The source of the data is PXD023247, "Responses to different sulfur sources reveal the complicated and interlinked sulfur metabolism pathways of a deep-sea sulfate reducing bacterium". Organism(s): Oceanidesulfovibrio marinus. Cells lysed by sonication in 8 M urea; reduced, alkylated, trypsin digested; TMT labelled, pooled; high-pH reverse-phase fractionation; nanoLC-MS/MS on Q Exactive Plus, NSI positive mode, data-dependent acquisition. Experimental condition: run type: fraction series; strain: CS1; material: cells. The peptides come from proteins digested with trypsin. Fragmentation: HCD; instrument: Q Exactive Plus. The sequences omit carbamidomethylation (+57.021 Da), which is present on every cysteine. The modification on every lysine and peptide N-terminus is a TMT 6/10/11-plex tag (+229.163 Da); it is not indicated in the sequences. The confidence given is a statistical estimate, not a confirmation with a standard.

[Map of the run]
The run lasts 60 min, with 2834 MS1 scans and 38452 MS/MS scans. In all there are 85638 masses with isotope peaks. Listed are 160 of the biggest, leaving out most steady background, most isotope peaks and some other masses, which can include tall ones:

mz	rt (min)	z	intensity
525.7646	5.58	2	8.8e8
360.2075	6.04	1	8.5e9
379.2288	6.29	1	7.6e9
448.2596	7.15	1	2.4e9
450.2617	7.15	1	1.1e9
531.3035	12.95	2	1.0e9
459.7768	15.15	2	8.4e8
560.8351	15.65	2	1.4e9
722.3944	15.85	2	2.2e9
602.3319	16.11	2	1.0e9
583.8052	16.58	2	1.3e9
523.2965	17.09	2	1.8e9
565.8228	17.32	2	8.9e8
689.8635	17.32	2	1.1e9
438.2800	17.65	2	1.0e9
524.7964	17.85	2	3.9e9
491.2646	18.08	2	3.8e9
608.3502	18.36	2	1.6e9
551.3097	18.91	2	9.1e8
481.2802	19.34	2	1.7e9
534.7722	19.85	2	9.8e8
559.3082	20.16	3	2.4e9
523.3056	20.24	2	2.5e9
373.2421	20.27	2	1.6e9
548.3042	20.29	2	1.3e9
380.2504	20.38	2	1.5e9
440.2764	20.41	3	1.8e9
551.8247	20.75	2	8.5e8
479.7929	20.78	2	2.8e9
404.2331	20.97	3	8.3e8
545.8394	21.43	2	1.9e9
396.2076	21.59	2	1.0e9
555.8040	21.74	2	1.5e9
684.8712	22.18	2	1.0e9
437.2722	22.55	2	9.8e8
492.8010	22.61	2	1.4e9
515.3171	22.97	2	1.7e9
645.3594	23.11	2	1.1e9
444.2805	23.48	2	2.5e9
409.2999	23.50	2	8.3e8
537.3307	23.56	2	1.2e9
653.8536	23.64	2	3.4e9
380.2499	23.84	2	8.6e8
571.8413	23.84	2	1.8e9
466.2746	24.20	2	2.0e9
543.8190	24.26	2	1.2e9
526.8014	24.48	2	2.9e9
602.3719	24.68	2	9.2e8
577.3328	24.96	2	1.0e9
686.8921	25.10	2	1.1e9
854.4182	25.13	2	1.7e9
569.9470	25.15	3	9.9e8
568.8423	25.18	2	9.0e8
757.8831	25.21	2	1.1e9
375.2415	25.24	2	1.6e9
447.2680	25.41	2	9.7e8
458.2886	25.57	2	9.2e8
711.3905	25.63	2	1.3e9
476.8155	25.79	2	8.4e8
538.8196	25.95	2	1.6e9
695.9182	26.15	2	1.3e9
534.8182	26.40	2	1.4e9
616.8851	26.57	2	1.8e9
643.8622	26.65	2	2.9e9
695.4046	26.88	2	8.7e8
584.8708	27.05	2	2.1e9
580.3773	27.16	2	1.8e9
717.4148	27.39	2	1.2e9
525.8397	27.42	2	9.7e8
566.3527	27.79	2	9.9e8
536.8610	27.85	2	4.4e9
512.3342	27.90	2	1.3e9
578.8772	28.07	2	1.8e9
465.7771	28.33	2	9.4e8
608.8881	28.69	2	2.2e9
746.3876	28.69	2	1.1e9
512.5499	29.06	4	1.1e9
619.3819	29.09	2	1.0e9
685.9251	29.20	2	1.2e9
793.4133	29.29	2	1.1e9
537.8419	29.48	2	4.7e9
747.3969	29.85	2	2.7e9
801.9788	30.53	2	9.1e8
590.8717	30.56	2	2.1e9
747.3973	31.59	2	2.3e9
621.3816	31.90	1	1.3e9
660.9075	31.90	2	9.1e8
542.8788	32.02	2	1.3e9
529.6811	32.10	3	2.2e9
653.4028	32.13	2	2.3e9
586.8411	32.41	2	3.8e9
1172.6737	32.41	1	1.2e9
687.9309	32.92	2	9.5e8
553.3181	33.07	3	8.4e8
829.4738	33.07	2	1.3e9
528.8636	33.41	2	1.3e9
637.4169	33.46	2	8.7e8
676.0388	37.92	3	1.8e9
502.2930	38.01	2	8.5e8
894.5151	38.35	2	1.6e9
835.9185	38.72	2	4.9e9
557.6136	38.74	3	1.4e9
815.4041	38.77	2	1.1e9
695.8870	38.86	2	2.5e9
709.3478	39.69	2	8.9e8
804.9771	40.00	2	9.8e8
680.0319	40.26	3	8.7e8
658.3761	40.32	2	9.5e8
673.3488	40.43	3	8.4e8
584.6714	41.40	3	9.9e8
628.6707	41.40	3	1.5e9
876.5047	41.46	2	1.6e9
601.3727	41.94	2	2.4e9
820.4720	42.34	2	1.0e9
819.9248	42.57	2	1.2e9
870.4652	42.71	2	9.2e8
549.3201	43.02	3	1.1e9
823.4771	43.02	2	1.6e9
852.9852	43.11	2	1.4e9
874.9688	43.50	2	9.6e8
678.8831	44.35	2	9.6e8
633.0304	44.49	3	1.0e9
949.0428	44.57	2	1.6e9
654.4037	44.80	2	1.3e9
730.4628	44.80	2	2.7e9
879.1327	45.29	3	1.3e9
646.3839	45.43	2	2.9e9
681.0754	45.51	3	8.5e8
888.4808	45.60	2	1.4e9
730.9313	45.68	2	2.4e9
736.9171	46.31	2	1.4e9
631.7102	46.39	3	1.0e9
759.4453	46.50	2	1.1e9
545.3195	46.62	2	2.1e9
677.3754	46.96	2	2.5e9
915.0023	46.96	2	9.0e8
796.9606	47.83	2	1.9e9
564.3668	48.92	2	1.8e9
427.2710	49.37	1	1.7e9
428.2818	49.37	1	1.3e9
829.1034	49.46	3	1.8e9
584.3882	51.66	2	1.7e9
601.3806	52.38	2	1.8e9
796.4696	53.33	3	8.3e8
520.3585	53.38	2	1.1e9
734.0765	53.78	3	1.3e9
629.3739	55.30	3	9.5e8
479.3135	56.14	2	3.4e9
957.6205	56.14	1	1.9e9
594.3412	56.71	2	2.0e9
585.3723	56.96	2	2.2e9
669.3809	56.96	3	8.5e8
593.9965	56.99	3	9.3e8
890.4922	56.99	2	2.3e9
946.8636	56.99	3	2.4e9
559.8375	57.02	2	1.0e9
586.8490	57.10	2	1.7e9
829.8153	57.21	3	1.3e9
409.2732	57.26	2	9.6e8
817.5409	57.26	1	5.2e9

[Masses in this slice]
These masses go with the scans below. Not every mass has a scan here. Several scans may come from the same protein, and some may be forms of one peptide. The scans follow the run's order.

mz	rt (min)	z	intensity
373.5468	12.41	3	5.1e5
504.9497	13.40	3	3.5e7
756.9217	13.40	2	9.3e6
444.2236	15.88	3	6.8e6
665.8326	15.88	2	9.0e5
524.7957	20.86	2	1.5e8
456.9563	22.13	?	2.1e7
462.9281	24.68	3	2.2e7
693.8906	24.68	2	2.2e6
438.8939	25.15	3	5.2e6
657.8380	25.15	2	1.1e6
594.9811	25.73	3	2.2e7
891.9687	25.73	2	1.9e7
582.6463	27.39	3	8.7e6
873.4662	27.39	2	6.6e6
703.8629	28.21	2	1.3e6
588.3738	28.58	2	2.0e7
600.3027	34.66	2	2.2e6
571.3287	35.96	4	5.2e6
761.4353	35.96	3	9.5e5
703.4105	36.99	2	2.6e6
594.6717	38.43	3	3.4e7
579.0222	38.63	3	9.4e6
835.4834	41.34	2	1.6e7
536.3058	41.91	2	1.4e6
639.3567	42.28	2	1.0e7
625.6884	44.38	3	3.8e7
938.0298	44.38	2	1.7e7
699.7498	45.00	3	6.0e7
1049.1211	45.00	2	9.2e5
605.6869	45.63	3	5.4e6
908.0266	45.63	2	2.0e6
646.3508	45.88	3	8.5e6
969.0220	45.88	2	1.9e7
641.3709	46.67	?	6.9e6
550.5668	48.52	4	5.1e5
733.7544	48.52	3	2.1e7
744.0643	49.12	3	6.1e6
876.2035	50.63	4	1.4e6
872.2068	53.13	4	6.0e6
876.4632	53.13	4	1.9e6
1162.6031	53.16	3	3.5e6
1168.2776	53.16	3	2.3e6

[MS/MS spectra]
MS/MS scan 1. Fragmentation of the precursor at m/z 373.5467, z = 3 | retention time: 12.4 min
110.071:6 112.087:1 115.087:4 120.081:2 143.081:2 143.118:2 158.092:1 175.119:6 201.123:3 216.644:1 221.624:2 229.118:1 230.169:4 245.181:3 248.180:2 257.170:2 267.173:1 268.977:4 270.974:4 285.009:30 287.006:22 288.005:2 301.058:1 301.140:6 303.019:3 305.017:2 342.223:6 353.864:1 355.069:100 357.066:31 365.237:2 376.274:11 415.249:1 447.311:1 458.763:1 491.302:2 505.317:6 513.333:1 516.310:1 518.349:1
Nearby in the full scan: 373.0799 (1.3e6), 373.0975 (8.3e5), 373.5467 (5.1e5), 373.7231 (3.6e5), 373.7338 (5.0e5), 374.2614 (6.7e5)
Ranked matches:
* FRPDAGAR - 90%
Assignments:
m/z 112.087: R-NH3 immonium
m/z 120.081: F immonium
m/z 158.092: y1-NH3
m/z 175.119: y1
m/z 230.169: cleaved tag
m/z 267.173: b2^2
m/z 516.310: b2-NH3

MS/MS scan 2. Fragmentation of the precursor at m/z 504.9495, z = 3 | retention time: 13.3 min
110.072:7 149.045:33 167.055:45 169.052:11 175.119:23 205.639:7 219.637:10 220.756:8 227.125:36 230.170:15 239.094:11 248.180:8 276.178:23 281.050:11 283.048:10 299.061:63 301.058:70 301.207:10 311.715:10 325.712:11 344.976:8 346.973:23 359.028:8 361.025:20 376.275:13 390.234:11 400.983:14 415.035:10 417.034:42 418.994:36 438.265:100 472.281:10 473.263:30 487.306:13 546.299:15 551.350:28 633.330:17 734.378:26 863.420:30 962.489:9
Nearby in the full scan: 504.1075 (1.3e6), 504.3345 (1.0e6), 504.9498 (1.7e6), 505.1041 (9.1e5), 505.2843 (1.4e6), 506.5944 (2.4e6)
Ranked matches:
* AHIVETSSNVAR - 99%
Assignments:
m/z 110.072: H immonium
m/z 175.119: y1
m/z 219.637: b2^2
m/z 230.170: cleaved tag
m/z 276.178: b3^2
m/z 301.207: b1
m/z 325.712: b4^2
m/z 390.234: b5^2
m/z 438.265: b2
m/z 546.299: y5
m/z 551.350: b3
m/z 633.330: y6
m/z 734.378: y7
m/z 863.420: y8
m/z 962.489: y9

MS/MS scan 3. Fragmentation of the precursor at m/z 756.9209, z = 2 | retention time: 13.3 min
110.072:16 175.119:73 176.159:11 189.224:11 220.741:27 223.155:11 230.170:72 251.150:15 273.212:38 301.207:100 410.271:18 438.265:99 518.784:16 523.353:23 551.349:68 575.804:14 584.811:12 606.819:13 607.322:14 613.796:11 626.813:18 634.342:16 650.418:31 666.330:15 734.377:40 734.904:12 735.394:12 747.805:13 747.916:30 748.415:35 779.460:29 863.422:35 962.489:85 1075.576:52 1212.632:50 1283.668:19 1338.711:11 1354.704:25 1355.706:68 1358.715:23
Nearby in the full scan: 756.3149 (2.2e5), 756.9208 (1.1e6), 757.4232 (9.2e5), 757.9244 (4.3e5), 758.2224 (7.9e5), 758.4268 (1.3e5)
Same neutral mass as scan 2, in a different charge state and at about the same time. Recurring here: scan 2's b1, b2, b3, y1, y7, y8 and y9.
Ranked matches:
* AHIVETSSNVAR - 99%
Assignments:
m/z 110.072: H immonium
m/z 175.119: y1
m/z 223.155: HI-CO internal
m/z 230.170: cleaved tag
m/z 251.150: HI internal
m/z 273.212: a1
m/z 301.207: b1
m/z 410.271: a2
m/z 438.265: b2
m/z 518.784: b8-H2O^2
m/z 523.353: a3
m/z 551.349: b3
m/z 575.804: b9-H2O^2
m/z 584.811: b9^2
m/z 606.819: y11^2
m/z 607.322: y11^2 iso1
m/z 634.342: b10^2
m/z 650.418: b4
m/z 734.377: y7
m/z 747.916: precursor-H2O^2
m/z 748.415: precursor-H2O^2 iso1
m/z 779.460: b5
m/z 863.422: y8
m/z 962.489: y9
m/z 1075.576: y10
m/z 1212.632: y11
m/z 1338.711: b11

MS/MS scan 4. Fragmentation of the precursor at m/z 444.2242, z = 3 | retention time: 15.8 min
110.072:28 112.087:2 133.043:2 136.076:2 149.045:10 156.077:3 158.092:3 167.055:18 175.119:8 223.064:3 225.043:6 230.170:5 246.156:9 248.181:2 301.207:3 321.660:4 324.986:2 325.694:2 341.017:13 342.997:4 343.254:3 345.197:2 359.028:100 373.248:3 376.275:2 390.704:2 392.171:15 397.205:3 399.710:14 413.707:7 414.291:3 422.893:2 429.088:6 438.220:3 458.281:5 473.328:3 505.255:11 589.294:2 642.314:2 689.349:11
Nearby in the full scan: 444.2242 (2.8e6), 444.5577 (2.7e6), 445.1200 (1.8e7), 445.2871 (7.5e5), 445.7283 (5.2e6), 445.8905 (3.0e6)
Ranked matches:
* IDM[Oxidation]HDIDAR - 99%
Assignments:
m/z 110.072: H immonium
m/z 112.087: R-NH3 immonium
m/z 158.092: y1-NH3
m/z 175.119: y1
m/z 230.170: cleaved tag
m/z 246.156: y2
m/z 343.254: b1
m/z 422.893: precursor-CH4SO^3
m/z 438.220: precursor-H2O^3
m/z 458.281: b2
m/z 589.294: y5

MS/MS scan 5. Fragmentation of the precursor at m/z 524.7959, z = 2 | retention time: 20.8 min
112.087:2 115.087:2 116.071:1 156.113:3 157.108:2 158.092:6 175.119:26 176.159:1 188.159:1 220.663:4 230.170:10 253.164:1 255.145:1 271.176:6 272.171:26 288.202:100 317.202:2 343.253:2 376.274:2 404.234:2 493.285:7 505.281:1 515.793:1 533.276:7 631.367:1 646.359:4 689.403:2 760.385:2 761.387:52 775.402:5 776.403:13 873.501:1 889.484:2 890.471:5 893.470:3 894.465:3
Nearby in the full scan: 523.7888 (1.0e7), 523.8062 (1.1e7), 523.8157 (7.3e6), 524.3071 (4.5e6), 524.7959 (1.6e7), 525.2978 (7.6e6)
Ranked matches:
* SSELDLR - 99%
Assignments:
m/z 112.087: R-NH3 immonium
m/z 157.108: y1-H2O
m/z 158.092: y1-NH3
m/z 175.119: y1
m/z 230.170: cleaved tag
m/z 271.176: y2-NH3
m/z 288.202: y2
m/z 317.202: b1
m/z 404.234: b2
m/z 505.281: a3
m/z 515.793: precursor-H2O^2
m/z 533.276: b3
m/z 646.359: b4
m/z 761.387: b5

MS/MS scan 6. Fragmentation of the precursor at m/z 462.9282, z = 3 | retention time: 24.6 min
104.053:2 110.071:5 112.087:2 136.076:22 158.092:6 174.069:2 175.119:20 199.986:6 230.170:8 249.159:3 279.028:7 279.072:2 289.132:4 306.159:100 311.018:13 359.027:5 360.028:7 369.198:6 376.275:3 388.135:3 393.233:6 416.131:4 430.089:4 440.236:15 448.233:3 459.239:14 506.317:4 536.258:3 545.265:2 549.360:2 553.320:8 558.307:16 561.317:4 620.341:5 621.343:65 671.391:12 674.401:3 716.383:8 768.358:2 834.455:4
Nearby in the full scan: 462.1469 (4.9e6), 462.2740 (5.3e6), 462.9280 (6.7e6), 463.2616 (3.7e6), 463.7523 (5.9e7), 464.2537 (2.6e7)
Ranked matches:
* NDVIYIAGHR - 99%
Assignments:
m/z 110.071: H immonium
m/z 112.087: R-NH3 immonium
m/z 136.076: Y immonium
m/z 158.092: y1-NH3
m/z 175.119: y1
m/z 230.170: cleaved tag
m/z 369.198: y3
m/z 440.236: y4
m/z 459.239: b2
m/z 553.320: y5
m/z 558.307: b3
m/z 671.391: b4
m/z 716.383: y6
m/z 834.455: b5

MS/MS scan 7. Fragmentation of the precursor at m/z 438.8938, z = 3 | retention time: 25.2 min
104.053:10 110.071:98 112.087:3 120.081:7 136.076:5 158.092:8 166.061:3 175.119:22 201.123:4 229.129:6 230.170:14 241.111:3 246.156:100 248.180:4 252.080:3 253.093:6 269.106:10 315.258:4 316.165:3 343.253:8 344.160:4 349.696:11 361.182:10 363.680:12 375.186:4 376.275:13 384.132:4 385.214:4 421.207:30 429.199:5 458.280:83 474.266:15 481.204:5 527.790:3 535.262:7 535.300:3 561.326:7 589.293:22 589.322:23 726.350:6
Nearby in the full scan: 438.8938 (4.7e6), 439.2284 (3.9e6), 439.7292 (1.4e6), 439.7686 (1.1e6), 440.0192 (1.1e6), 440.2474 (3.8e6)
Compared with scan 4, the neutral mass is about 15.99 Da lighter. Recurring here: that scan's b1, b2, y1, y2 and y5.
Ranked matches:
* IDMHDIDAR - 99%
Assignments:
m/z 104.053: M immonium
m/z 110.071: H immonium
m/z 112.087: R-NH3 immonium
m/z 158.092: y1-NH3
m/z 175.119: y1
m/z 229.129: y2-NH3
m/z 230.170: cleaved tag
m/z 241.111: MH-CO internal
m/z 246.156: y2
m/z 253.093: HD internal
m/z 269.106: MH internal
m/z 315.258: a1
m/z 343.253: b1
m/z 361.182: y3
m/z 363.680: y6^2
m/z 384.132: DMH internal
m/z 421.207: b5^2
m/z 429.199: y7^2
m/z 458.280: b2
m/z 474.266: y4
m/z 481.204: HDID internal
m/z 535.262: b7^2
m/z 561.326: a3
m/z 589.293: y5
m/z 589.322: b3
m/z 726.350: y6

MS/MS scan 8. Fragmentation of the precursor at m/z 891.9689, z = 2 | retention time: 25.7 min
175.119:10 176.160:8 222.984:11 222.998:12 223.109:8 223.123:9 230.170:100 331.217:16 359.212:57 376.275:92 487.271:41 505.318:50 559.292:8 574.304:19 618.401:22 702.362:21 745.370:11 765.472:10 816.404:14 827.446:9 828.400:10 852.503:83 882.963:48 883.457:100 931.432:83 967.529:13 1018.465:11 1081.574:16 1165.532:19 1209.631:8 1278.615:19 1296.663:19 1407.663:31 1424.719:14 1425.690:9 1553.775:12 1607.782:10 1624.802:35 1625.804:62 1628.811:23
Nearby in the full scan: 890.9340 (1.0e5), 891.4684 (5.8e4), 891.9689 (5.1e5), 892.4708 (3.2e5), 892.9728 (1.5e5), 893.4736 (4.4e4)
Ranked matches:
* EQSQNDSFIEK - 99%
Assignments:
m/z 230.170: cleaved tag
m/z 331.217: a1
m/z 359.212: b1
m/z 376.275: y1
m/z 487.271: b2
m/z 505.318: y2
m/z 574.304: b3
m/z 618.401: y3
m/z 702.362: b4
m/z 765.472: y4
m/z 816.404: b5
m/z 852.503: y5
m/z 882.963: precursor-H2O^2
m/z 883.457: precursor-NH3^2
m/z 931.432: b6
m/z 967.529: y6
m/z 1018.465: b7
m/z 1081.574: y7
m/z 1165.532: b8
m/z 1209.631: y8
m/z 1278.615: b9
m/z 1296.663: y9
m/z 1407.663: b10
m/z 1424.719: y10

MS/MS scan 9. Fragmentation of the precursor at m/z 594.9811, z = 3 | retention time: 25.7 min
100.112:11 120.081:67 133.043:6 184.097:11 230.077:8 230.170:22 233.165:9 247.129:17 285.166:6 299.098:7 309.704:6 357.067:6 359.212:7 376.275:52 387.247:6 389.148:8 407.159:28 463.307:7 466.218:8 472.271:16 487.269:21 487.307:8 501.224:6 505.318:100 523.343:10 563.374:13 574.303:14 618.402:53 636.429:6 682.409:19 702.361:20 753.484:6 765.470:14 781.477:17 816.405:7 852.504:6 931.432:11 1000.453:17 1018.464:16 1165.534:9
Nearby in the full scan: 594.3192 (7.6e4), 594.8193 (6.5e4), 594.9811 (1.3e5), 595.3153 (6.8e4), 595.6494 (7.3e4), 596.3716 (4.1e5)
The same neutral mass as scan 8, at another charge and at about the same time. Shared peaks include that scan's b6, b7, b8, y1, y2, y3, y4 and y5.
Ranked matches:
* EQSQNDSFIEK - 99%
Assignments:
m/z 120.081: F immonium
m/z 230.077: ND internal
m/z 230.170: cleaved tag
m/z 309.704: y3^2
m/z 359.212: b1
m/z 376.275: y1
m/z 487.269: b2
m/z 487.307: y2-H2O
m/z 505.318: y2
m/z 574.303: b3
m/z 618.402: y3
m/z 702.361: b4
m/z 765.470: y4
m/z 816.405: b5
m/z 852.504: y5
m/z 931.432: b6
m/z 1000.453: b7-H2O
m/z 1018.464: b7
m/z 1165.534: b8

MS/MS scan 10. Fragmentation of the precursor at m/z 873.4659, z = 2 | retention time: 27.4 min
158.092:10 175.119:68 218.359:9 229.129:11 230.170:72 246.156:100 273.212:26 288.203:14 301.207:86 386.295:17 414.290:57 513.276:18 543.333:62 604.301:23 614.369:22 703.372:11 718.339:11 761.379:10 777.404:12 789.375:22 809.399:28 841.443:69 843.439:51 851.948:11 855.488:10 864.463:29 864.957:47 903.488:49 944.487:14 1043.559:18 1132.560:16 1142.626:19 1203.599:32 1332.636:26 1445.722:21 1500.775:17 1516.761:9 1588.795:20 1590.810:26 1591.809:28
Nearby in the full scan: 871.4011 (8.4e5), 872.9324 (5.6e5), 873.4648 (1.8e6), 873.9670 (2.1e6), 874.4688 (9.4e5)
Ranked matches:
* AIEANDTVVSAAEAR - 99%
Assignments:
m/z 158.092: y1-NH3
m/z 175.119: y1
m/z 229.129: y2-NH3
m/z 230.170: cleaved tag
m/z 246.156: y2
m/z 273.212: a1
m/z 301.207: b1
m/z 386.295: a2
m/z 414.290: b2
m/z 543.333: b3
m/z 604.301: y6
m/z 614.369: b4
m/z 703.372: y7
m/z 843.439: b6
m/z 864.463: precursor-H2O^2
m/z 864.957: precursor-NH3^2
m/z 903.488: y9
m/z 944.487: b7
m/z 1043.559: b8
m/z 1132.560: y11
m/z 1142.626: b9
m/z 1203.599: y12
m/z 1332.636: y13
m/z 1445.722: y14
m/z 1500.775: b13

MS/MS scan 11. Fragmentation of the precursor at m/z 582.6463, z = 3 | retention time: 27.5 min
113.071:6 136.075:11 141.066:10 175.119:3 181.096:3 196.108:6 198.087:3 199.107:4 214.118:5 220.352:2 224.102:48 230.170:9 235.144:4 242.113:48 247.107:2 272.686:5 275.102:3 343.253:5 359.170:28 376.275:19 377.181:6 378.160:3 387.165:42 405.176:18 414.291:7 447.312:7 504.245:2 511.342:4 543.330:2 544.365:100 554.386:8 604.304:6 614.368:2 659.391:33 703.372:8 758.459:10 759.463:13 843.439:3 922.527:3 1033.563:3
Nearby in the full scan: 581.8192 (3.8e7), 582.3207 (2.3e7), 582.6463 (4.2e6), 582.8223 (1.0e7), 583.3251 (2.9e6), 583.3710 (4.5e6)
The same neutral mass as scan 10, at another charge and at about the same time. Shared peaks include that scan's b2, b3, b4, b6, y1, y6 and y7.
Ranked matches:
* AIEANDTVVSAAEAR - 90%
Assignments:
m/z 175.119: y1
m/z 230.170: cleaved tag
m/z 414.291: b2
m/z 543.330: b3
m/z 604.304: y6
m/z 614.368: b4
m/z 703.372: y7
m/z 843.439: b6

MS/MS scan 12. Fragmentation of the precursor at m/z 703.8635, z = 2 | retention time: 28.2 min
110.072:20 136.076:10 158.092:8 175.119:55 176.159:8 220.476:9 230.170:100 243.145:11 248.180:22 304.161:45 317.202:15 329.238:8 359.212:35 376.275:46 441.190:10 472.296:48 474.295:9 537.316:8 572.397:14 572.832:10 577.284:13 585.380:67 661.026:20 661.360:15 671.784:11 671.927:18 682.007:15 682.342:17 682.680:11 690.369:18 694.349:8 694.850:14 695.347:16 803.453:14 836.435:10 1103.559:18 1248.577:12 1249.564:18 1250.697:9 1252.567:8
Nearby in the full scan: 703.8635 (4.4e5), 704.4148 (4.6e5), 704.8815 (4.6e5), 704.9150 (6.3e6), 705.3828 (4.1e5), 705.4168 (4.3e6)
Ranked matches:
* SMELLNGEER - 99%
Assignments:
m/z 158.092: y1-NH3
m/z 175.119: y1
m/z 230.170: cleaved tag
m/z 304.161: y2
m/z 317.202: b1
m/z 577.284: b3
m/z 690.369: b4
m/z 694.850: precursor-H2O^2
m/z 695.347: precursor-NH3^2
m/z 803.453: b5
m/z 1103.559: b8

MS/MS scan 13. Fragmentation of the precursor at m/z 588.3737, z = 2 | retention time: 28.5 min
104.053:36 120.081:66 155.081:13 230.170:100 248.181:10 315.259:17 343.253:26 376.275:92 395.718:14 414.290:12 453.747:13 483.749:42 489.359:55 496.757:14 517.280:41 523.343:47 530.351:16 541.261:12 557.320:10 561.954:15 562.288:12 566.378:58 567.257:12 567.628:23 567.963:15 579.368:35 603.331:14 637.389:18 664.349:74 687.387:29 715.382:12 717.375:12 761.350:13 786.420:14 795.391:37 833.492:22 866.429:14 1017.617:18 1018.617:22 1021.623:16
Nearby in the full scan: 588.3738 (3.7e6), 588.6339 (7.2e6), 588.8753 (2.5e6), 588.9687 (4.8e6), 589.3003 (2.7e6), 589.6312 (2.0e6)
Ranked matches:
* IASADLK - 98%
Assignments:
m/z 230.170: cleaved tag
m/z 315.259: a1
m/z 343.253: b1
m/z 376.275: y1
m/z 414.290: b2
m/z 489.359: y2
m/z 579.368: precursor-H2O^2
m/z 687.387: b5
m/z 833.492: y6

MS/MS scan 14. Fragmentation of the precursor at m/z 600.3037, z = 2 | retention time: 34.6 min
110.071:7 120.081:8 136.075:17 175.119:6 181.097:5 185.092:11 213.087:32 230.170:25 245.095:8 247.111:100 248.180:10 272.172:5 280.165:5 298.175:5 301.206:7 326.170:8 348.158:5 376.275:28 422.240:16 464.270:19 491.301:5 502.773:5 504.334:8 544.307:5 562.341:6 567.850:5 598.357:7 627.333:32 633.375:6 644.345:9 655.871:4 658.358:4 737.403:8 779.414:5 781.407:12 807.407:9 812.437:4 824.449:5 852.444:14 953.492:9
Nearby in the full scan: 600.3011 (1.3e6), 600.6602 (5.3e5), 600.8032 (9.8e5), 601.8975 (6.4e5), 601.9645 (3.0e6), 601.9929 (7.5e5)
Ranked matches:
* AYYPGATPM - 99%
Assignments:
m/z 136.075: Y immonium
m/z 230.170: cleaved tag
m/z 247.111: y2
m/z 301.206: b1
m/z 348.158: y3
m/z 464.270: b2
m/z 627.333: b3
m/z 781.407: b5
m/z 824.449: a6
m/z 852.444: b6
m/z 953.492: b7

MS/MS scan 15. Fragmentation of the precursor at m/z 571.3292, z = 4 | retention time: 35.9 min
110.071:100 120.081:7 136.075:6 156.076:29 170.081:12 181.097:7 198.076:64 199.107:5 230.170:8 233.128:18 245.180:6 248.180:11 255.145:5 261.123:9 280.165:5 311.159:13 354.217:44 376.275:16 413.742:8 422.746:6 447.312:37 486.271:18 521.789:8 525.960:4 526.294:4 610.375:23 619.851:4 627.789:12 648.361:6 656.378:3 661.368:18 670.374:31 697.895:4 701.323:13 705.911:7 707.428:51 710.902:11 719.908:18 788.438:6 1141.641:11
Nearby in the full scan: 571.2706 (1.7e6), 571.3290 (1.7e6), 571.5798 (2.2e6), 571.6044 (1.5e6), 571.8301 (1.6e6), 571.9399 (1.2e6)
Ranked matches:
* DRELLDAVPTVHPYAK - 99%
Assignments:
m/z 110.071: H immonium
m/z 136.075: Y immonium
m/z 181.097: PT-H2O internal
m/z 199.107: PT internal
m/z 230.170: cleaved tag
m/z 233.128: PY-CO internal
m/z 261.123: PY internal
m/z 354.217: y4^2
m/z 376.275: y1
m/z 422.746: y5^2
m/z 447.312: y2
m/z 486.271: b6^2
m/z 521.789: b7^2
m/z 525.960: b12^3
m/z 526.294: b12^3 iso1
m/z 610.375: y3
m/z 619.851: b9^2
m/z 656.378: y10^2
m/z 661.368: b10-H2O^2
m/z 670.374: b10^2
m/z 707.428: y4
m/z 710.902: b11-H2O^2
m/z 719.908: b11^2
m/z 788.438: b12^2
m/z 1141.641: b8

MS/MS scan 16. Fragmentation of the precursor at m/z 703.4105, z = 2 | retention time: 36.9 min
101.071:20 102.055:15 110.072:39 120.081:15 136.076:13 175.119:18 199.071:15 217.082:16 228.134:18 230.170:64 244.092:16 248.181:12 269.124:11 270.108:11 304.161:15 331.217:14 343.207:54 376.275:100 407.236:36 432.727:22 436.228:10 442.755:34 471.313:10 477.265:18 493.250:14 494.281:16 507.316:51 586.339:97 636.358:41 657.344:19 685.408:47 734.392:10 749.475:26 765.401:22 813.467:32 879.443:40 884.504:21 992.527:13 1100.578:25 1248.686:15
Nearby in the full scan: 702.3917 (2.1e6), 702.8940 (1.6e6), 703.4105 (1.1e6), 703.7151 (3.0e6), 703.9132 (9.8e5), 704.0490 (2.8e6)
Ranked matches:
* TYYPYLK - 95%
Assignments:
m/z 136.076: Y immonium
m/z 230.170: cleaved tag
m/z 331.217: b1
m/z 376.275: y1
m/z 494.281: b2
m/z 657.344: b3
m/z 749.475: y4

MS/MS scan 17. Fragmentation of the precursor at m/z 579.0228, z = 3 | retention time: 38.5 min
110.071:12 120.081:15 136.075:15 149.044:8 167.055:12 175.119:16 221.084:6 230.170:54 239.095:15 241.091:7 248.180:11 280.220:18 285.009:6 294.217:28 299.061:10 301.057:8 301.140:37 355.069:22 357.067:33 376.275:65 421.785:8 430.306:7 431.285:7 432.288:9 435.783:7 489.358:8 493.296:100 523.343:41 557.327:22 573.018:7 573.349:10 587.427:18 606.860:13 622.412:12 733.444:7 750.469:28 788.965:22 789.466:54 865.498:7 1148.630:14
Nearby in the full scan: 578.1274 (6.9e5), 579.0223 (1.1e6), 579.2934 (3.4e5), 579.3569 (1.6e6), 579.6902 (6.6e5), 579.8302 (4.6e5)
Ranked matches:
* KPWDQVFK - 99%
Assignments:
m/z 120.081: F immonium
m/z 230.170: cleaved tag
m/z 294.217: b1^2
m/z 376.275: y1
m/z 435.783: b3^2
m/z 493.296: b4^2
m/z 523.343: y2
m/z 557.327: b5^2
m/z 573.018: precursor-H2O^3
m/z 573.349: precursor-NH3^3
m/z 587.427: b1
m/z 606.860: b6^2
m/z 622.412: y3
m/z 733.444: y4-NH3
m/z 750.469: y4
m/z 865.498: y5
m/z 1148.630: y7

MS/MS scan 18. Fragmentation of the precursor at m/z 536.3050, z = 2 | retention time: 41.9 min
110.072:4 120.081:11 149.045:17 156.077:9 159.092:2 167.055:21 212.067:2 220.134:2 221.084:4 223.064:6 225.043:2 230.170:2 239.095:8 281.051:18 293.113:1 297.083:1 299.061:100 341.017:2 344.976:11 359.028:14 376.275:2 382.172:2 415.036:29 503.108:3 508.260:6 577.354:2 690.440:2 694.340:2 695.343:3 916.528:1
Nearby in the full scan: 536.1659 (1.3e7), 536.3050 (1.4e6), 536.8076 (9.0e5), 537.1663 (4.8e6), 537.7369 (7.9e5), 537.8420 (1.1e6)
Ranked matches:
* LFSLPEH - 40%
Assignments:
m/z 110.072: H immonium
m/z 120.081: F immonium
m/z 156.077: y1
m/z 230.170: cleaved tag
m/z 382.172: y3
m/z 577.354: b3
m/z 690.440: b4
m/z 916.528: b6

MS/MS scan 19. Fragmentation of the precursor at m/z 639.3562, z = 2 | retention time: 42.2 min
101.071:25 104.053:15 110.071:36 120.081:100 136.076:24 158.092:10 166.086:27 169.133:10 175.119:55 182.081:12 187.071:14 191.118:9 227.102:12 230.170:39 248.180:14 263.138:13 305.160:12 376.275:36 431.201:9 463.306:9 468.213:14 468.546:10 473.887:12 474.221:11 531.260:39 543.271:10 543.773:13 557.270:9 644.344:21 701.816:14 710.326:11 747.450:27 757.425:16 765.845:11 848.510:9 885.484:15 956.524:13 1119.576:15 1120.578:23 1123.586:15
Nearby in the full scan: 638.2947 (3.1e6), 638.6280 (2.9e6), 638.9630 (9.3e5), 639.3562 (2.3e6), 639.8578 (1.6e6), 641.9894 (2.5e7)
Ranked matches:
* GEDLLQAFR - 99%
Assignments:
m/z 101.071: Q immonium
m/z 120.081: F immonium
m/z 158.092: y1-NH3
m/z 175.119: y1
m/z 230.170: cleaved tag
m/z 305.160: y2-NH3
m/z 531.260: b3
m/z 644.344: b4
m/z 747.450: y6
m/z 757.425: b5
m/z 885.484: b6
m/z 956.524: b7

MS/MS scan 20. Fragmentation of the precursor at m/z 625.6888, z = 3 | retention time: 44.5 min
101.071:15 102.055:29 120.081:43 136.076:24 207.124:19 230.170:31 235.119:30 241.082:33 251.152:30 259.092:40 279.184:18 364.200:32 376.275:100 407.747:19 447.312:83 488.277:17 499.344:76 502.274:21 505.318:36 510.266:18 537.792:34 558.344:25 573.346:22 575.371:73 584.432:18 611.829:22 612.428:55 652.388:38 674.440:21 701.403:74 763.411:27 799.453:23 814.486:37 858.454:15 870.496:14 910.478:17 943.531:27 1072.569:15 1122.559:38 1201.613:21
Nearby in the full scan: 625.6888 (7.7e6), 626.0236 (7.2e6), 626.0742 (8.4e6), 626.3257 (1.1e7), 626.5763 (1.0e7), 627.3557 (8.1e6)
Ranked matches:
* TLEQIEEEVQAK - 99%
Assignments:
m/z 101.071: Q immonium
m/z 102.055: E immonium
m/z 230.170: cleaved tag
m/z 376.275: y1
m/z 447.312: y2
m/z 558.344: y3-NH3
m/z 573.346: b3
m/z 575.371: y3
m/z 674.440: y4
m/z 701.403: b4
m/z 814.486: b5
m/z 943.531: b6
m/z 1072.569: b7
m/z 1201.613: b8
Probable second peptide in the scan: VLGIM[Oxidation]QEEPHPDFPGVSTFR (4+, m/z 626.07): b3 499.344, y4 510.266, b4 612.428, y7 763.411, y8 910.478, y10 1122.559

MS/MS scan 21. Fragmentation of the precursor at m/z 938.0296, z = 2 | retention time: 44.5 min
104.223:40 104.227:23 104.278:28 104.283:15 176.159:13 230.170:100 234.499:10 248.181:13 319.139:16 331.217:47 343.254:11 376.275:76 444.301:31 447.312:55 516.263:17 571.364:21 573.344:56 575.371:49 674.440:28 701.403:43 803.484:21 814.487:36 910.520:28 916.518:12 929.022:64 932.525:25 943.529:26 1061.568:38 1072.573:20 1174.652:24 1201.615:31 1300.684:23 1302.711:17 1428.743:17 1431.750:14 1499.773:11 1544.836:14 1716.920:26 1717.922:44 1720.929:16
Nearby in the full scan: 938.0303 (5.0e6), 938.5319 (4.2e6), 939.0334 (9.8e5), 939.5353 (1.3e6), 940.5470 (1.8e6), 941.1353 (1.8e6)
The same neutral mass as scan 20, at another charge and at about the same time. The peaks in common include that scan's b5, b6, b7, b8, y1, y2, y3 and y4.
Ranked matches:
* TLEQIEEEVQAK - 99%
Assignments:
m/z 230.170: cleaved tag
m/z 331.217: b1
m/z 376.275: y1
m/z 444.301: b2
m/z 447.312: y2
m/z 573.344: b3
m/z 575.371: y3
m/z 674.440: y4
m/z 701.403: b4
m/z 803.484: y5
m/z 814.487: b5
m/z 929.022: precursor-H2O^2
m/z 932.525: y6
m/z 943.529: b6
m/z 1061.568: y7
m/z 1072.573: b7
m/z 1174.652: y8
m/z 1201.615: b8
m/z 1300.684: b9
m/z 1302.711: y9
m/z 1428.743: b10
m/z 1431.750: y10
m/z 1499.773: b11
m/z 1544.836: y11

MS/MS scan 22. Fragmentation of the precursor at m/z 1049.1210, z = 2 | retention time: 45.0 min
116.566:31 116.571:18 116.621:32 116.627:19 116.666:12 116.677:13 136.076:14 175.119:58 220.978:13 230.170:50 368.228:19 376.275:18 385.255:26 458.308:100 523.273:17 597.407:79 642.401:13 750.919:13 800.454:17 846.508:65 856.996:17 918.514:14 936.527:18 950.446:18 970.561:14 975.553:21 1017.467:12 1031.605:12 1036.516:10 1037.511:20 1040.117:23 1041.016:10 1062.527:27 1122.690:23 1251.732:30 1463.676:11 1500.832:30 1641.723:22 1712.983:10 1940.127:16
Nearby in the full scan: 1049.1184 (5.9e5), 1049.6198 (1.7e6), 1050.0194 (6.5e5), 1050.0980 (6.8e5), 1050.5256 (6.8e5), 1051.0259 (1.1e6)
Ranked matches:
* SKGDEPLISDVIPIR - 90%
Assignments:
m/z 175.119: y1
m/z 230.170: cleaved tag
m/z 368.228: y3-NH3
m/z 385.255: y3
m/z 597.407: y5
m/z 750.919: b10^2
m/z 800.454: b11^2
m/z 846.508: b4
m/z 856.996: b12^2
m/z 975.553: b5
m/z 1040.117: precursor-H2O^2
m/z 1122.690: y10
m/z 1251.732: y11
m/z 1500.832: b10
m/z 1712.983: b12

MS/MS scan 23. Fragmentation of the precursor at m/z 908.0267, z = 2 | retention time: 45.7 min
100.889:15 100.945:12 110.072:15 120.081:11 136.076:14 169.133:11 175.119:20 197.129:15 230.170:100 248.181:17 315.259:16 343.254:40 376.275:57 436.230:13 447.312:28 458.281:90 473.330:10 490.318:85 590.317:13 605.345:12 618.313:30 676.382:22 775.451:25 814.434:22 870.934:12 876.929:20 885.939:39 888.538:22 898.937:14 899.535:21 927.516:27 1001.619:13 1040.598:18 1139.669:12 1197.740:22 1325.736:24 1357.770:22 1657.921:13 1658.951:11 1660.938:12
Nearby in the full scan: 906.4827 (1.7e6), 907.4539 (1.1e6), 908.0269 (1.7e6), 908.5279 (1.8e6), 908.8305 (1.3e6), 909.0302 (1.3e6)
Ranked matches:
* LDCPVIIVADNK - 99%
Assignments:
m/z 169.133: PV-CO internal
m/z 197.129: PV internal
m/z 230.170: cleaved tag
m/z 315.259: a1
m/z 343.254: b1
m/z 376.275: y1
m/z 458.281: b2
m/z 490.318: y2
m/z 590.317: a3
m/z 605.345: y3
m/z 618.313: b3
m/z 676.382: y4
m/z 775.451: y5
m/z 814.434: b5
m/z 888.538: y6
m/z 927.516: b6
m/z 1001.619: y7
m/z 1040.598: b7
m/z 1139.669: b8
m/z 1197.740: y9
m/z 1325.736: b10
m/z 1357.770: y10

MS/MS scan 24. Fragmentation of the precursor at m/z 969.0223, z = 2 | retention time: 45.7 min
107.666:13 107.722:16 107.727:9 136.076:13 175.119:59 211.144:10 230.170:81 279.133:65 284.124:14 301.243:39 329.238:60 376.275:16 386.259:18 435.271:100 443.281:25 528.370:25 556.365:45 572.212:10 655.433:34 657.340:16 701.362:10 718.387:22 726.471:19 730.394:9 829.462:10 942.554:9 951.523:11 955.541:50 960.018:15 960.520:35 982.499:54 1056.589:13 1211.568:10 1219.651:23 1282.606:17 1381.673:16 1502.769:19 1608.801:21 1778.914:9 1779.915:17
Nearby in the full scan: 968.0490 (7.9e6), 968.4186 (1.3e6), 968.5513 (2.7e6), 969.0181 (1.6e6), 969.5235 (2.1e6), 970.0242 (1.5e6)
Ranked matches:
* VGGIVANDTYPADFIR - 99%
Assignments:
m/z 136.076: Y immonium
m/z 175.119: y1
m/z 230.170: cleaved tag
m/z 284.124: PAD internal
m/z 301.243: a1
m/z 329.238: b1
m/z 386.259: b2
m/z 435.271: y3
m/z 443.281: b3
m/z 528.370: a4
m/z 556.365: b4
m/z 655.433: b5
m/z 701.362: y6-NH3
m/z 718.387: y6
m/z 726.471: b6
m/z 955.541: b8
m/z 960.018: precursor-H2O^2
m/z 982.499: y8
m/z 1056.589: b9
m/z 1211.568: y10
m/z 1219.651: b10
m/z 1282.606: y11
m/z 1381.673: y12
m/z 1502.769: b13
m/z 1608.801: y15

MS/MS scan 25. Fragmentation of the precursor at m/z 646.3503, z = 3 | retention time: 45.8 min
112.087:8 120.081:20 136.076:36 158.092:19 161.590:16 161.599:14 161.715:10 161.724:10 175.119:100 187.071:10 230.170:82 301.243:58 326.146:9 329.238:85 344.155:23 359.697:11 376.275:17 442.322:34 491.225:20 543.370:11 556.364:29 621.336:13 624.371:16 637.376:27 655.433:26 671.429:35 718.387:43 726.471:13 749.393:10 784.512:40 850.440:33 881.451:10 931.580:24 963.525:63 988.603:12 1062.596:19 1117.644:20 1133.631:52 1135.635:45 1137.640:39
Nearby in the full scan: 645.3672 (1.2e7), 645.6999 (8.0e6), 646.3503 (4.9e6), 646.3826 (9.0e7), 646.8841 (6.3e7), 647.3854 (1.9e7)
Same neutral mass as scan 24, at another charge and at about the same time. Shared peaks include scan 24's b1, b4, b5, b6, y1 and y6.
Ranked matches:
* VGGIVANDTYPADFIR - 99%
Assignments:
m/z 112.087: R-NH3 immonium
m/z 120.081: F immonium
m/z 136.076: Y immonium
m/z 158.092: y1-NH3
m/z 175.119: y1
m/z 230.170: cleaved tag
m/z 301.243: a1
m/z 329.238: b1
m/z 359.697: y6^2
m/z 556.364: b4
m/z 621.336: y5
m/z 655.433: b5
m/z 718.387: y6
m/z 726.471: b6
m/z 881.451: y7
Probable second peptide in the scan: VITQLFGER (2+, m/z 646.38): b2 442.322, b3 543.370, b4 671.429, y6 749.393, b5 784.512, y7 850.440, b6 931.580, y8 963.525, b7 988.603, b8 1117.644

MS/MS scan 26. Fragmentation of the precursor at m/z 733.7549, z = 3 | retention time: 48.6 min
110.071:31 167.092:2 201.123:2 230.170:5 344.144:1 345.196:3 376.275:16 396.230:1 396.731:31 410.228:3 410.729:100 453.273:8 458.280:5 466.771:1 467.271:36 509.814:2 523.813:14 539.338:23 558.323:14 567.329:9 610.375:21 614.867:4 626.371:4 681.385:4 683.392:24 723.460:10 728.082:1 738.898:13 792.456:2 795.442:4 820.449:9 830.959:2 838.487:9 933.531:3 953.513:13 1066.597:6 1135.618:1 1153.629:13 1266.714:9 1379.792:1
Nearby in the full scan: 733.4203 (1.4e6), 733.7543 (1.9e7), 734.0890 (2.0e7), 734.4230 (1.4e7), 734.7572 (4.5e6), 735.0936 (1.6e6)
Ranked matches:
* DLPAGHIISLDDLAYK - 99%
Assignments:
m/z 110.071: H immonium
m/z 201.123: IS internal
m/z 230.170: cleaved tag
m/z 344.144: LDD internal
m/z 345.196: b1
m/z 376.275: y1
m/z 410.729: b6^2
m/z 458.280: b2
m/z 467.271: b7^2
m/z 523.813: b8^2
m/z 539.338: y2
m/z 558.323: b9-H2O^2
m/z 567.329: b9^2
m/z 610.375: y3
m/z 614.867: b10-H2O^2
m/z 626.371: b4
m/z 681.385: b11^2
m/z 683.392: b5
m/z 723.460: y4
m/z 728.082: precursor-NH3^3
m/z 738.898: b12^2
m/z 792.456: a6
m/z 795.442: b13^2
m/z 820.449: b6
m/z 830.959: b14^2
m/z 838.487: y5
m/z 933.531: b7
m/z 953.513: y6
m/z 1066.597: y7
m/z 1135.618: y8-H2O
m/z 1153.629: y8
m/z 1266.714: y9
m/z 1379.792: y10

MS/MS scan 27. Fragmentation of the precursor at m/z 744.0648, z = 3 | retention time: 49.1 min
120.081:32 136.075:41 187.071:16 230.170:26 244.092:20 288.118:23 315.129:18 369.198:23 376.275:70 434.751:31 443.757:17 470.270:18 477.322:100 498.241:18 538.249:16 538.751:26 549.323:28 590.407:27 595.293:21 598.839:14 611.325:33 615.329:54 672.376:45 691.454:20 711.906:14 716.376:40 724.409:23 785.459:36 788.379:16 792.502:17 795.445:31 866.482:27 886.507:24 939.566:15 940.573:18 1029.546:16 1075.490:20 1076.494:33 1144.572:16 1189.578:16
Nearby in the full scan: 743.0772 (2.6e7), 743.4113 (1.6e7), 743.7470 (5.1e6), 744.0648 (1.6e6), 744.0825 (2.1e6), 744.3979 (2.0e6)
Ranked matches:
* EALELTAQDYAAILEHGR isolated at M+1 - 99%
Assignments:
m/z 136.075: Y immonium
m/z 230.170: cleaved tag
m/z 315.129: AQD internal
m/z 369.198: y3
m/z 498.241: y4
m/z 611.325: y5
m/z 672.376: b4
m/z 724.409: y6
m/z 785.459: b5
m/z 795.445: y7
m/z 866.482: y8
m/z 886.507: b6
m/z 1029.546: y9
m/z 1144.572: y10

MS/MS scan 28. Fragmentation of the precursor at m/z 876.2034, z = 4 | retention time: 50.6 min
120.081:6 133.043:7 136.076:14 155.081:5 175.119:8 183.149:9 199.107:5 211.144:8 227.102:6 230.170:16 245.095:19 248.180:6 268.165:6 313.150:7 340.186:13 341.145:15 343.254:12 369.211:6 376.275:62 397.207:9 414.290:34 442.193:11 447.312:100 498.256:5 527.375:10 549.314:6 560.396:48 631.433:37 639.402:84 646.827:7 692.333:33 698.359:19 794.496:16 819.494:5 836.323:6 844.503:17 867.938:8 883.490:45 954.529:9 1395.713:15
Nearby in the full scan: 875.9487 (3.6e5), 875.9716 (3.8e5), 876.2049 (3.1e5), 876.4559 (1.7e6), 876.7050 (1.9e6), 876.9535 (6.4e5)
Ranked matches:
* LAPQPM[Oxidation]PENCLLTGPLEPTNECYAIAK - 90%
Assignments:
m/z 133.043: C(cam) immonium
m/z 136.076: Y immonium
m/z 155.081: GP internal
m/z 183.149: PL-CO internal
m/z 199.107: PT internal
m/z 211.144: PL internal
m/z 227.102: PE internal
m/z 230.170: cleaved tag
m/z 245.095: PM[Oxidation] internal
m/z 268.165: GPL internal
m/z 313.150: PTN internal
m/z 340.186: PLE internal
m/z 341.145: PEN internal
m/z 343.254: b1
m/z 369.211: LTGP internal
m/z 376.275: y1
m/z 397.207: GPLE internal
m/z 414.290: b2
m/z 442.193: EPTN internal
m/z 447.312: y2
m/z 560.396: y3
m/z 631.433: y4
m/z 639.402: b4
m/z 698.359: y10^2
m/z 794.496: y5
m/z 819.494: b6-CH4SO
m/z 883.490: b6
m/z 954.529: y6
m/z 1395.713: y10

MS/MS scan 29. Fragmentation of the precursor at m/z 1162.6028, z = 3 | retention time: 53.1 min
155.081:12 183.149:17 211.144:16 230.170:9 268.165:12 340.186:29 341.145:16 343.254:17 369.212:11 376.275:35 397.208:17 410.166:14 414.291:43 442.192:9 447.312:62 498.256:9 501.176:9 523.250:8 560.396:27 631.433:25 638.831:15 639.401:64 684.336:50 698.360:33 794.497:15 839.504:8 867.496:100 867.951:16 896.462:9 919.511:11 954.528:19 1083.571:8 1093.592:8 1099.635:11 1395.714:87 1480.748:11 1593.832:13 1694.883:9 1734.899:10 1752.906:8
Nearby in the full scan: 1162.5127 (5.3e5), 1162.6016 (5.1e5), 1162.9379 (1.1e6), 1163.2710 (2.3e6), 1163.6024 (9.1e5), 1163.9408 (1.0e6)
Compared with scan 28, this peptide measures about 16.00 Da lighter. Shared peaks include that scan's y1, y2, y3, y4, y5, y6, y10 and y10^2. Moved by the same mass: scan 28's b6 to 867.496.
Ranked matches:
* LAPQPMPENCLLTGPLEPTNECYAIAK - 99%
Assignments:
m/z 155.081: GP internal
m/z 183.149: PL-CO internal
m/z 211.144: PL internal
m/z 230.170: cleaved tag
m/z 268.165: GPL internal
m/z 340.186: PLE internal
m/z 341.145: PEN internal
m/z 343.254: b1
m/z 369.212: LTGP internal
m/z 376.275: y1
m/z 397.208: GPLE internal
m/z 414.291: b2
m/z 442.192: EPTN internal
m/z 447.312: y2
m/z 501.176: PENC internal
m/z 560.396: y3
m/z 631.433: y4
m/z 639.401: b4
m/z 698.360: y10^2
m/z 794.497: y5
m/z 839.504: a6
m/z 867.496: b6
m/z 867.951: y13^2
m/z 896.462: y14^2
m/z 954.528: y6
m/z 1083.571: y7
m/z 1093.592: b8
m/z 1395.714: y10
m/z 1480.748: b11
m/z 1593.832: b12
m/z 1694.883: b13
m/z 1734.899: y13

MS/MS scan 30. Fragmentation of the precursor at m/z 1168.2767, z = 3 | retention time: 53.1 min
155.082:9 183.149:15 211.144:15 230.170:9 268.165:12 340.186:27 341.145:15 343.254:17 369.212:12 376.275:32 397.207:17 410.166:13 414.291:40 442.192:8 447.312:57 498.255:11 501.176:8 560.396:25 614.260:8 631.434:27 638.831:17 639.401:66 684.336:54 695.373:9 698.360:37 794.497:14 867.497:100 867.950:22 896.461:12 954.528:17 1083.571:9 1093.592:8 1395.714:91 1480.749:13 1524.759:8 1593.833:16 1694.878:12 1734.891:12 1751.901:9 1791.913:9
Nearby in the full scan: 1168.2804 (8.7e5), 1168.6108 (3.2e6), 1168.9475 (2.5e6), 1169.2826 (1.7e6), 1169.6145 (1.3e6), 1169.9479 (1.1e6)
Ranked matches:
* LAPQPMPENCLLTGP[Oxidation]LEPTNECYAIAK isolated at M+1 - 90%
Assignments:
m/z 230.170: cleaved tag
m/z 340.186: LEP internal
m/z 341.145: PEN internal
m/z 343.254: b1
m/z 376.275: y1
m/z 414.291: b2
m/z 442.192: EPTN internal
m/z 447.312: y2
m/z 501.176: PENC internal
m/z 560.396: y3
m/z 614.260: PENCL internal
m/z 631.434: y4
m/z 639.401: b4
m/z 698.360: y10^2
m/z 794.497: y5
m/z 867.497: b6
m/z 954.528: y6
m/z 1083.571: y7
m/z 1093.592: b8
m/z 1395.714: y10
m/z 1480.749: b11
m/z 1524.759: y11
m/z 1593.833: b12
m/z 1694.878: b13
m/z 1751.901: b14

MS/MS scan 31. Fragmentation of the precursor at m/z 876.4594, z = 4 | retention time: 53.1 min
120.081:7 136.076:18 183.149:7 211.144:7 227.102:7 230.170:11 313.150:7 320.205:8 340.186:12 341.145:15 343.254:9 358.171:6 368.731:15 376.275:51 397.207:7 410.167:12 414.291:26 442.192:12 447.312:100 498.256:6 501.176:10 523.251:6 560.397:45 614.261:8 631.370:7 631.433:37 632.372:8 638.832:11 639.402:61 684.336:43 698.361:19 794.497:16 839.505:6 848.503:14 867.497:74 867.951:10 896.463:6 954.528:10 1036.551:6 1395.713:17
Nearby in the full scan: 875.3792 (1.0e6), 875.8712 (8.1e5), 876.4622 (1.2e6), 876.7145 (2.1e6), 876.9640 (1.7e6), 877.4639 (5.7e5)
Ranked matches:
* LAPQPMPENCLLTGP[Oxidation]LEPTNECYAIAK isolated at M+1 - 45%
* LAPQPMP[Oxidation]ENCLLTGPLEPTNECYAIAK isolated at M+1 - 30%
* LAPQPM[Oxidation]PENCLLTGPLEPTNECYAIAK isolated at M+1 - 15%
Assignments (best match):
m/z 136.076: Y immonium
m/z 227.102: PE internal
m/z 230.170: cleaved tag
m/z 313.150: PTN internal
m/z 340.186: LEP internal
m/z 341.145: PEN internal
m/z 343.254: b1
m/z 376.275: y1
m/z 414.291: b2
m/z 442.192: EPTN internal
m/z 447.312: y2
m/z 501.176: PENC internal
m/z 560.397: y3
m/z 614.261: PENCL internal
m/z 631.433: y4
m/z 639.402: b4
m/z 698.361: y10^2
m/z 794.497: y5
m/z 839.505: a6
m/z 867.497: b6
m/z 954.528: y6
m/z 1395.713: y10

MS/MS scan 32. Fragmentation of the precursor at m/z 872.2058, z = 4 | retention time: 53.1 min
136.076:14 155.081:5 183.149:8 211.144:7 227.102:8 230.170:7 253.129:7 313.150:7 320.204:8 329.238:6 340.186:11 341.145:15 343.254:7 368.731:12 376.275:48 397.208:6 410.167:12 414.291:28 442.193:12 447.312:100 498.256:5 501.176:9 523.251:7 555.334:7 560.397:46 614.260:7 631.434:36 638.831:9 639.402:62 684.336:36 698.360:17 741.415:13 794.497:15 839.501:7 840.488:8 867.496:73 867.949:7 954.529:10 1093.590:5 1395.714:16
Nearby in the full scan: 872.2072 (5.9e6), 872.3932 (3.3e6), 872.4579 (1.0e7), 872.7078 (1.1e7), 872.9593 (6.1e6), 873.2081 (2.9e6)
Same neutral mass as scan 29, at another charge and at about the same time. Shared peaks include scan 29's y2, y3, y4, y5, y6, y10, y10^2 and y13^2.
Ranked matches:
* LAPQPMPENCLLTGPLEPTNECYAIAK - 99%
Assignments:
m/z 136.076: Y immonium
m/z 155.081: GP internal
m/z 183.149: PL-CO internal
m/z 211.144: PL internal
m/z 227.102: PE internal
m/z 230.170: cleaved tag
m/z 313.150: PTN internal
m/z 340.186: PLE internal
m/z 341.145: PEN internal
m/z 343.254: b1
m/z 376.275: y1
m/z 397.208: GPLE internal
m/z 414.291: b2
m/z 442.193: EPTN internal
m/z 447.312: y2
m/z 501.176: PENC internal
m/z 560.397: y3
m/z 614.260: PENCL internal
m/z 631.434: y4
m/z 639.402: b4
m/z 698.360: y10^2
m/z 794.497: y5
m/z 839.501: a6
m/z 867.496: b6
m/z 867.949: y13^2
m/z 954.529: y6
m/z 1093.590: b8
m/z 1395.714: y10

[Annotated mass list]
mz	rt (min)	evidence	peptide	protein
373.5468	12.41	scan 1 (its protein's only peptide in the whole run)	FRPDAGAR	Group 1 glycosyl transferase (A0A6P1ZGF8) (rests on one peptide)
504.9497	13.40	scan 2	AHIVETSSNVAR	pilQ
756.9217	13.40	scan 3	AHIVETSSNVAR	pilQ
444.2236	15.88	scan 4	IDM[Oxidation]HDIDAR	N-acyl amino acid synthase FeeM catalytic core domain-containing protein (A0ABX6NBJ9)
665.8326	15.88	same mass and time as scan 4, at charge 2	IDM[Oxidation]HDIDAR	N-acyl amino acid synthase FeeM catalytic core domain-containing protein (A0ABX6NBJ9)
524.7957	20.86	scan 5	SSELDLR	fcl
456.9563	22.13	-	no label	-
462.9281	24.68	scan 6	NDVIYIAGHR	fcl
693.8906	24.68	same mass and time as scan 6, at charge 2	NDVIYIAGHR	fcl
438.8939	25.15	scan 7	IDMHDIDAR	N-acyl amino acid synthase FeeM catalytic core domain-containing protein (A0ABX6NBJ9)
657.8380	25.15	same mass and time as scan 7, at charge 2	IDMHDIDAR	N-acyl amino acid synthase FeeM catalytic core domain-containing protein (A0ABX6NBJ9)
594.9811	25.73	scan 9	EQSQNDSFIEK	pilQ
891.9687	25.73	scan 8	EQSQNDSFIEK	pilQ
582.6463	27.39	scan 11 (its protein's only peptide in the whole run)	AIEANDTVVSAAEAR	IS3 family transposase (A0ABX6NIB8) (rests on one peptide)
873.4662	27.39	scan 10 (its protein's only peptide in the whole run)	AIEANDTVVSAAEAR	IS3 family transposase (A0ABX6NIB8) (rests on one peptide)
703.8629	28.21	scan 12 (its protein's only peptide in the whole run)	SMELLNGEER	PLD phosphodiesterase domain-containing protein (A0ABX6NCK8) (rests on one peptide)
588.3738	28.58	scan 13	IASADLK	N-acetylneuraminate synthase (A0A6P1ZDG4)
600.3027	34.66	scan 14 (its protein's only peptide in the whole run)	AYYPGATPM	CoA-disulfide reductase (A0ABX6NE03) (rests on one peptide)
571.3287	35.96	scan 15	DRELLDAVPTVHPYAK	Nitroreductase family protein (A0ABX6NC07)
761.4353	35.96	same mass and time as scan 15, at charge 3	DRELLDAVPTVHPYAK	Nitroreductase family protein (A0ABX6NC07)
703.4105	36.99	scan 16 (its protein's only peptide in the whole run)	TYYPYLK	Secreted protein (A0A6P1ZHN1) (rests on one peptide)
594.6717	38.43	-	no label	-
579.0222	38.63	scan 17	KPWDQVFK	pilQ
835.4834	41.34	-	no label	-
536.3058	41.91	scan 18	LFSLPEH (only a guess)	Nitroreductase family protein (A0ABX6NC07), if the peptide is right
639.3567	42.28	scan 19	GEDLLQAFR	N-acyl amino acid synthase FeeM catalytic core domain-containing protein (A0ABX6NBJ9)
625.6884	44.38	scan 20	TLEQIEEEVQAK	pilQ
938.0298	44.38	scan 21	TLEQIEEEVQAK	pilQ
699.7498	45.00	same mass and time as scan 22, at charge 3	SKGDEPLISDVIPIR	pilQ
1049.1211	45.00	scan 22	SKGDEPLISDVIPIR	pilQ
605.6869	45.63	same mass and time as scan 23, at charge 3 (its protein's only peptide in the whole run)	LDCPVIIVADNK	bioA (rests on one peptide)
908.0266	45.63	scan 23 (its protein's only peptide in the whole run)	LDCPVIIVADNK	bioA (rests on one peptide)
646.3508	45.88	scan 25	VGGIVANDTYPADFIR	fcl
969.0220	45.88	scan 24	VGGIVANDTYPADFIR	fcl
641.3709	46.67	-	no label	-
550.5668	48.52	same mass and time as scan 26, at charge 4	DLPAGHIISLDDLAYK	N-acetylneuraminate synthase (A0A6P1ZDG4)
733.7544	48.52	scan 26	DLPAGHIISLDDLAYK	N-acetylneuraminate synthase (A0A6P1ZDG4)
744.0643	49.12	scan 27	EALELTAQDYAAILEHGR isolated at M+1	N-acetylneuraminate synthase (A0A6P1ZDG4)
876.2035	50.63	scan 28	LAPQPM[Oxidation]PENCLLTGPLEPTNECYAIAK	fcl
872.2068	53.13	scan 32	LAPQPMPENCLLTGPLEPTNECYAIAK	fcl
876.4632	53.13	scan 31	LAPQPMPENCLLTGP[Oxidation]LEPTNECYAIAK isolated at M+1 (site uncertain)	fcl
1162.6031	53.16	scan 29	LAPQPMPENCLLTGPLEPTNECYAIAK	fcl
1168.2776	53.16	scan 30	LAPQPMPENCLLTGP[Oxidation]LEPTNECYAIAK isolated at M+1	fcl

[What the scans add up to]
- Scans 2, 3, 8, 9, 17, 20, 21 and 22: 5 peptides of Type IV pilus secretin PilQ (pilQ, A0A6P1ZIH4). These scans cover residues 27-37, 120-127, 172-186, 262-273 and 533-544 of its 569 residues.
- Scans 4, 7 and 19: 2 peptides of N-acyl amino acid synthase FeeM catalytic core domain-containing protein (E8L03_03065, A0ABX6NBJ9). These scans cover residues 41-49 and 200-208 of its 287 residues.
- Scans 5, 6, 24, 25, 28, 29, 30, 31 and 32: 4 peptides of GDP-L-fucose synthase (fcl, A0A6P1ZLX3). These scans cover residues 4-13, 37-43, 67-82 and 115-141 of its 316 residues.
- Scans 13, 26 and 27: 3 peptides of N-acetylneuraminate synthase (DQK91_17495, A0A6P1ZDG4). These scans cover residues 85-102, 131-137 and 299-314 of its 356 residues.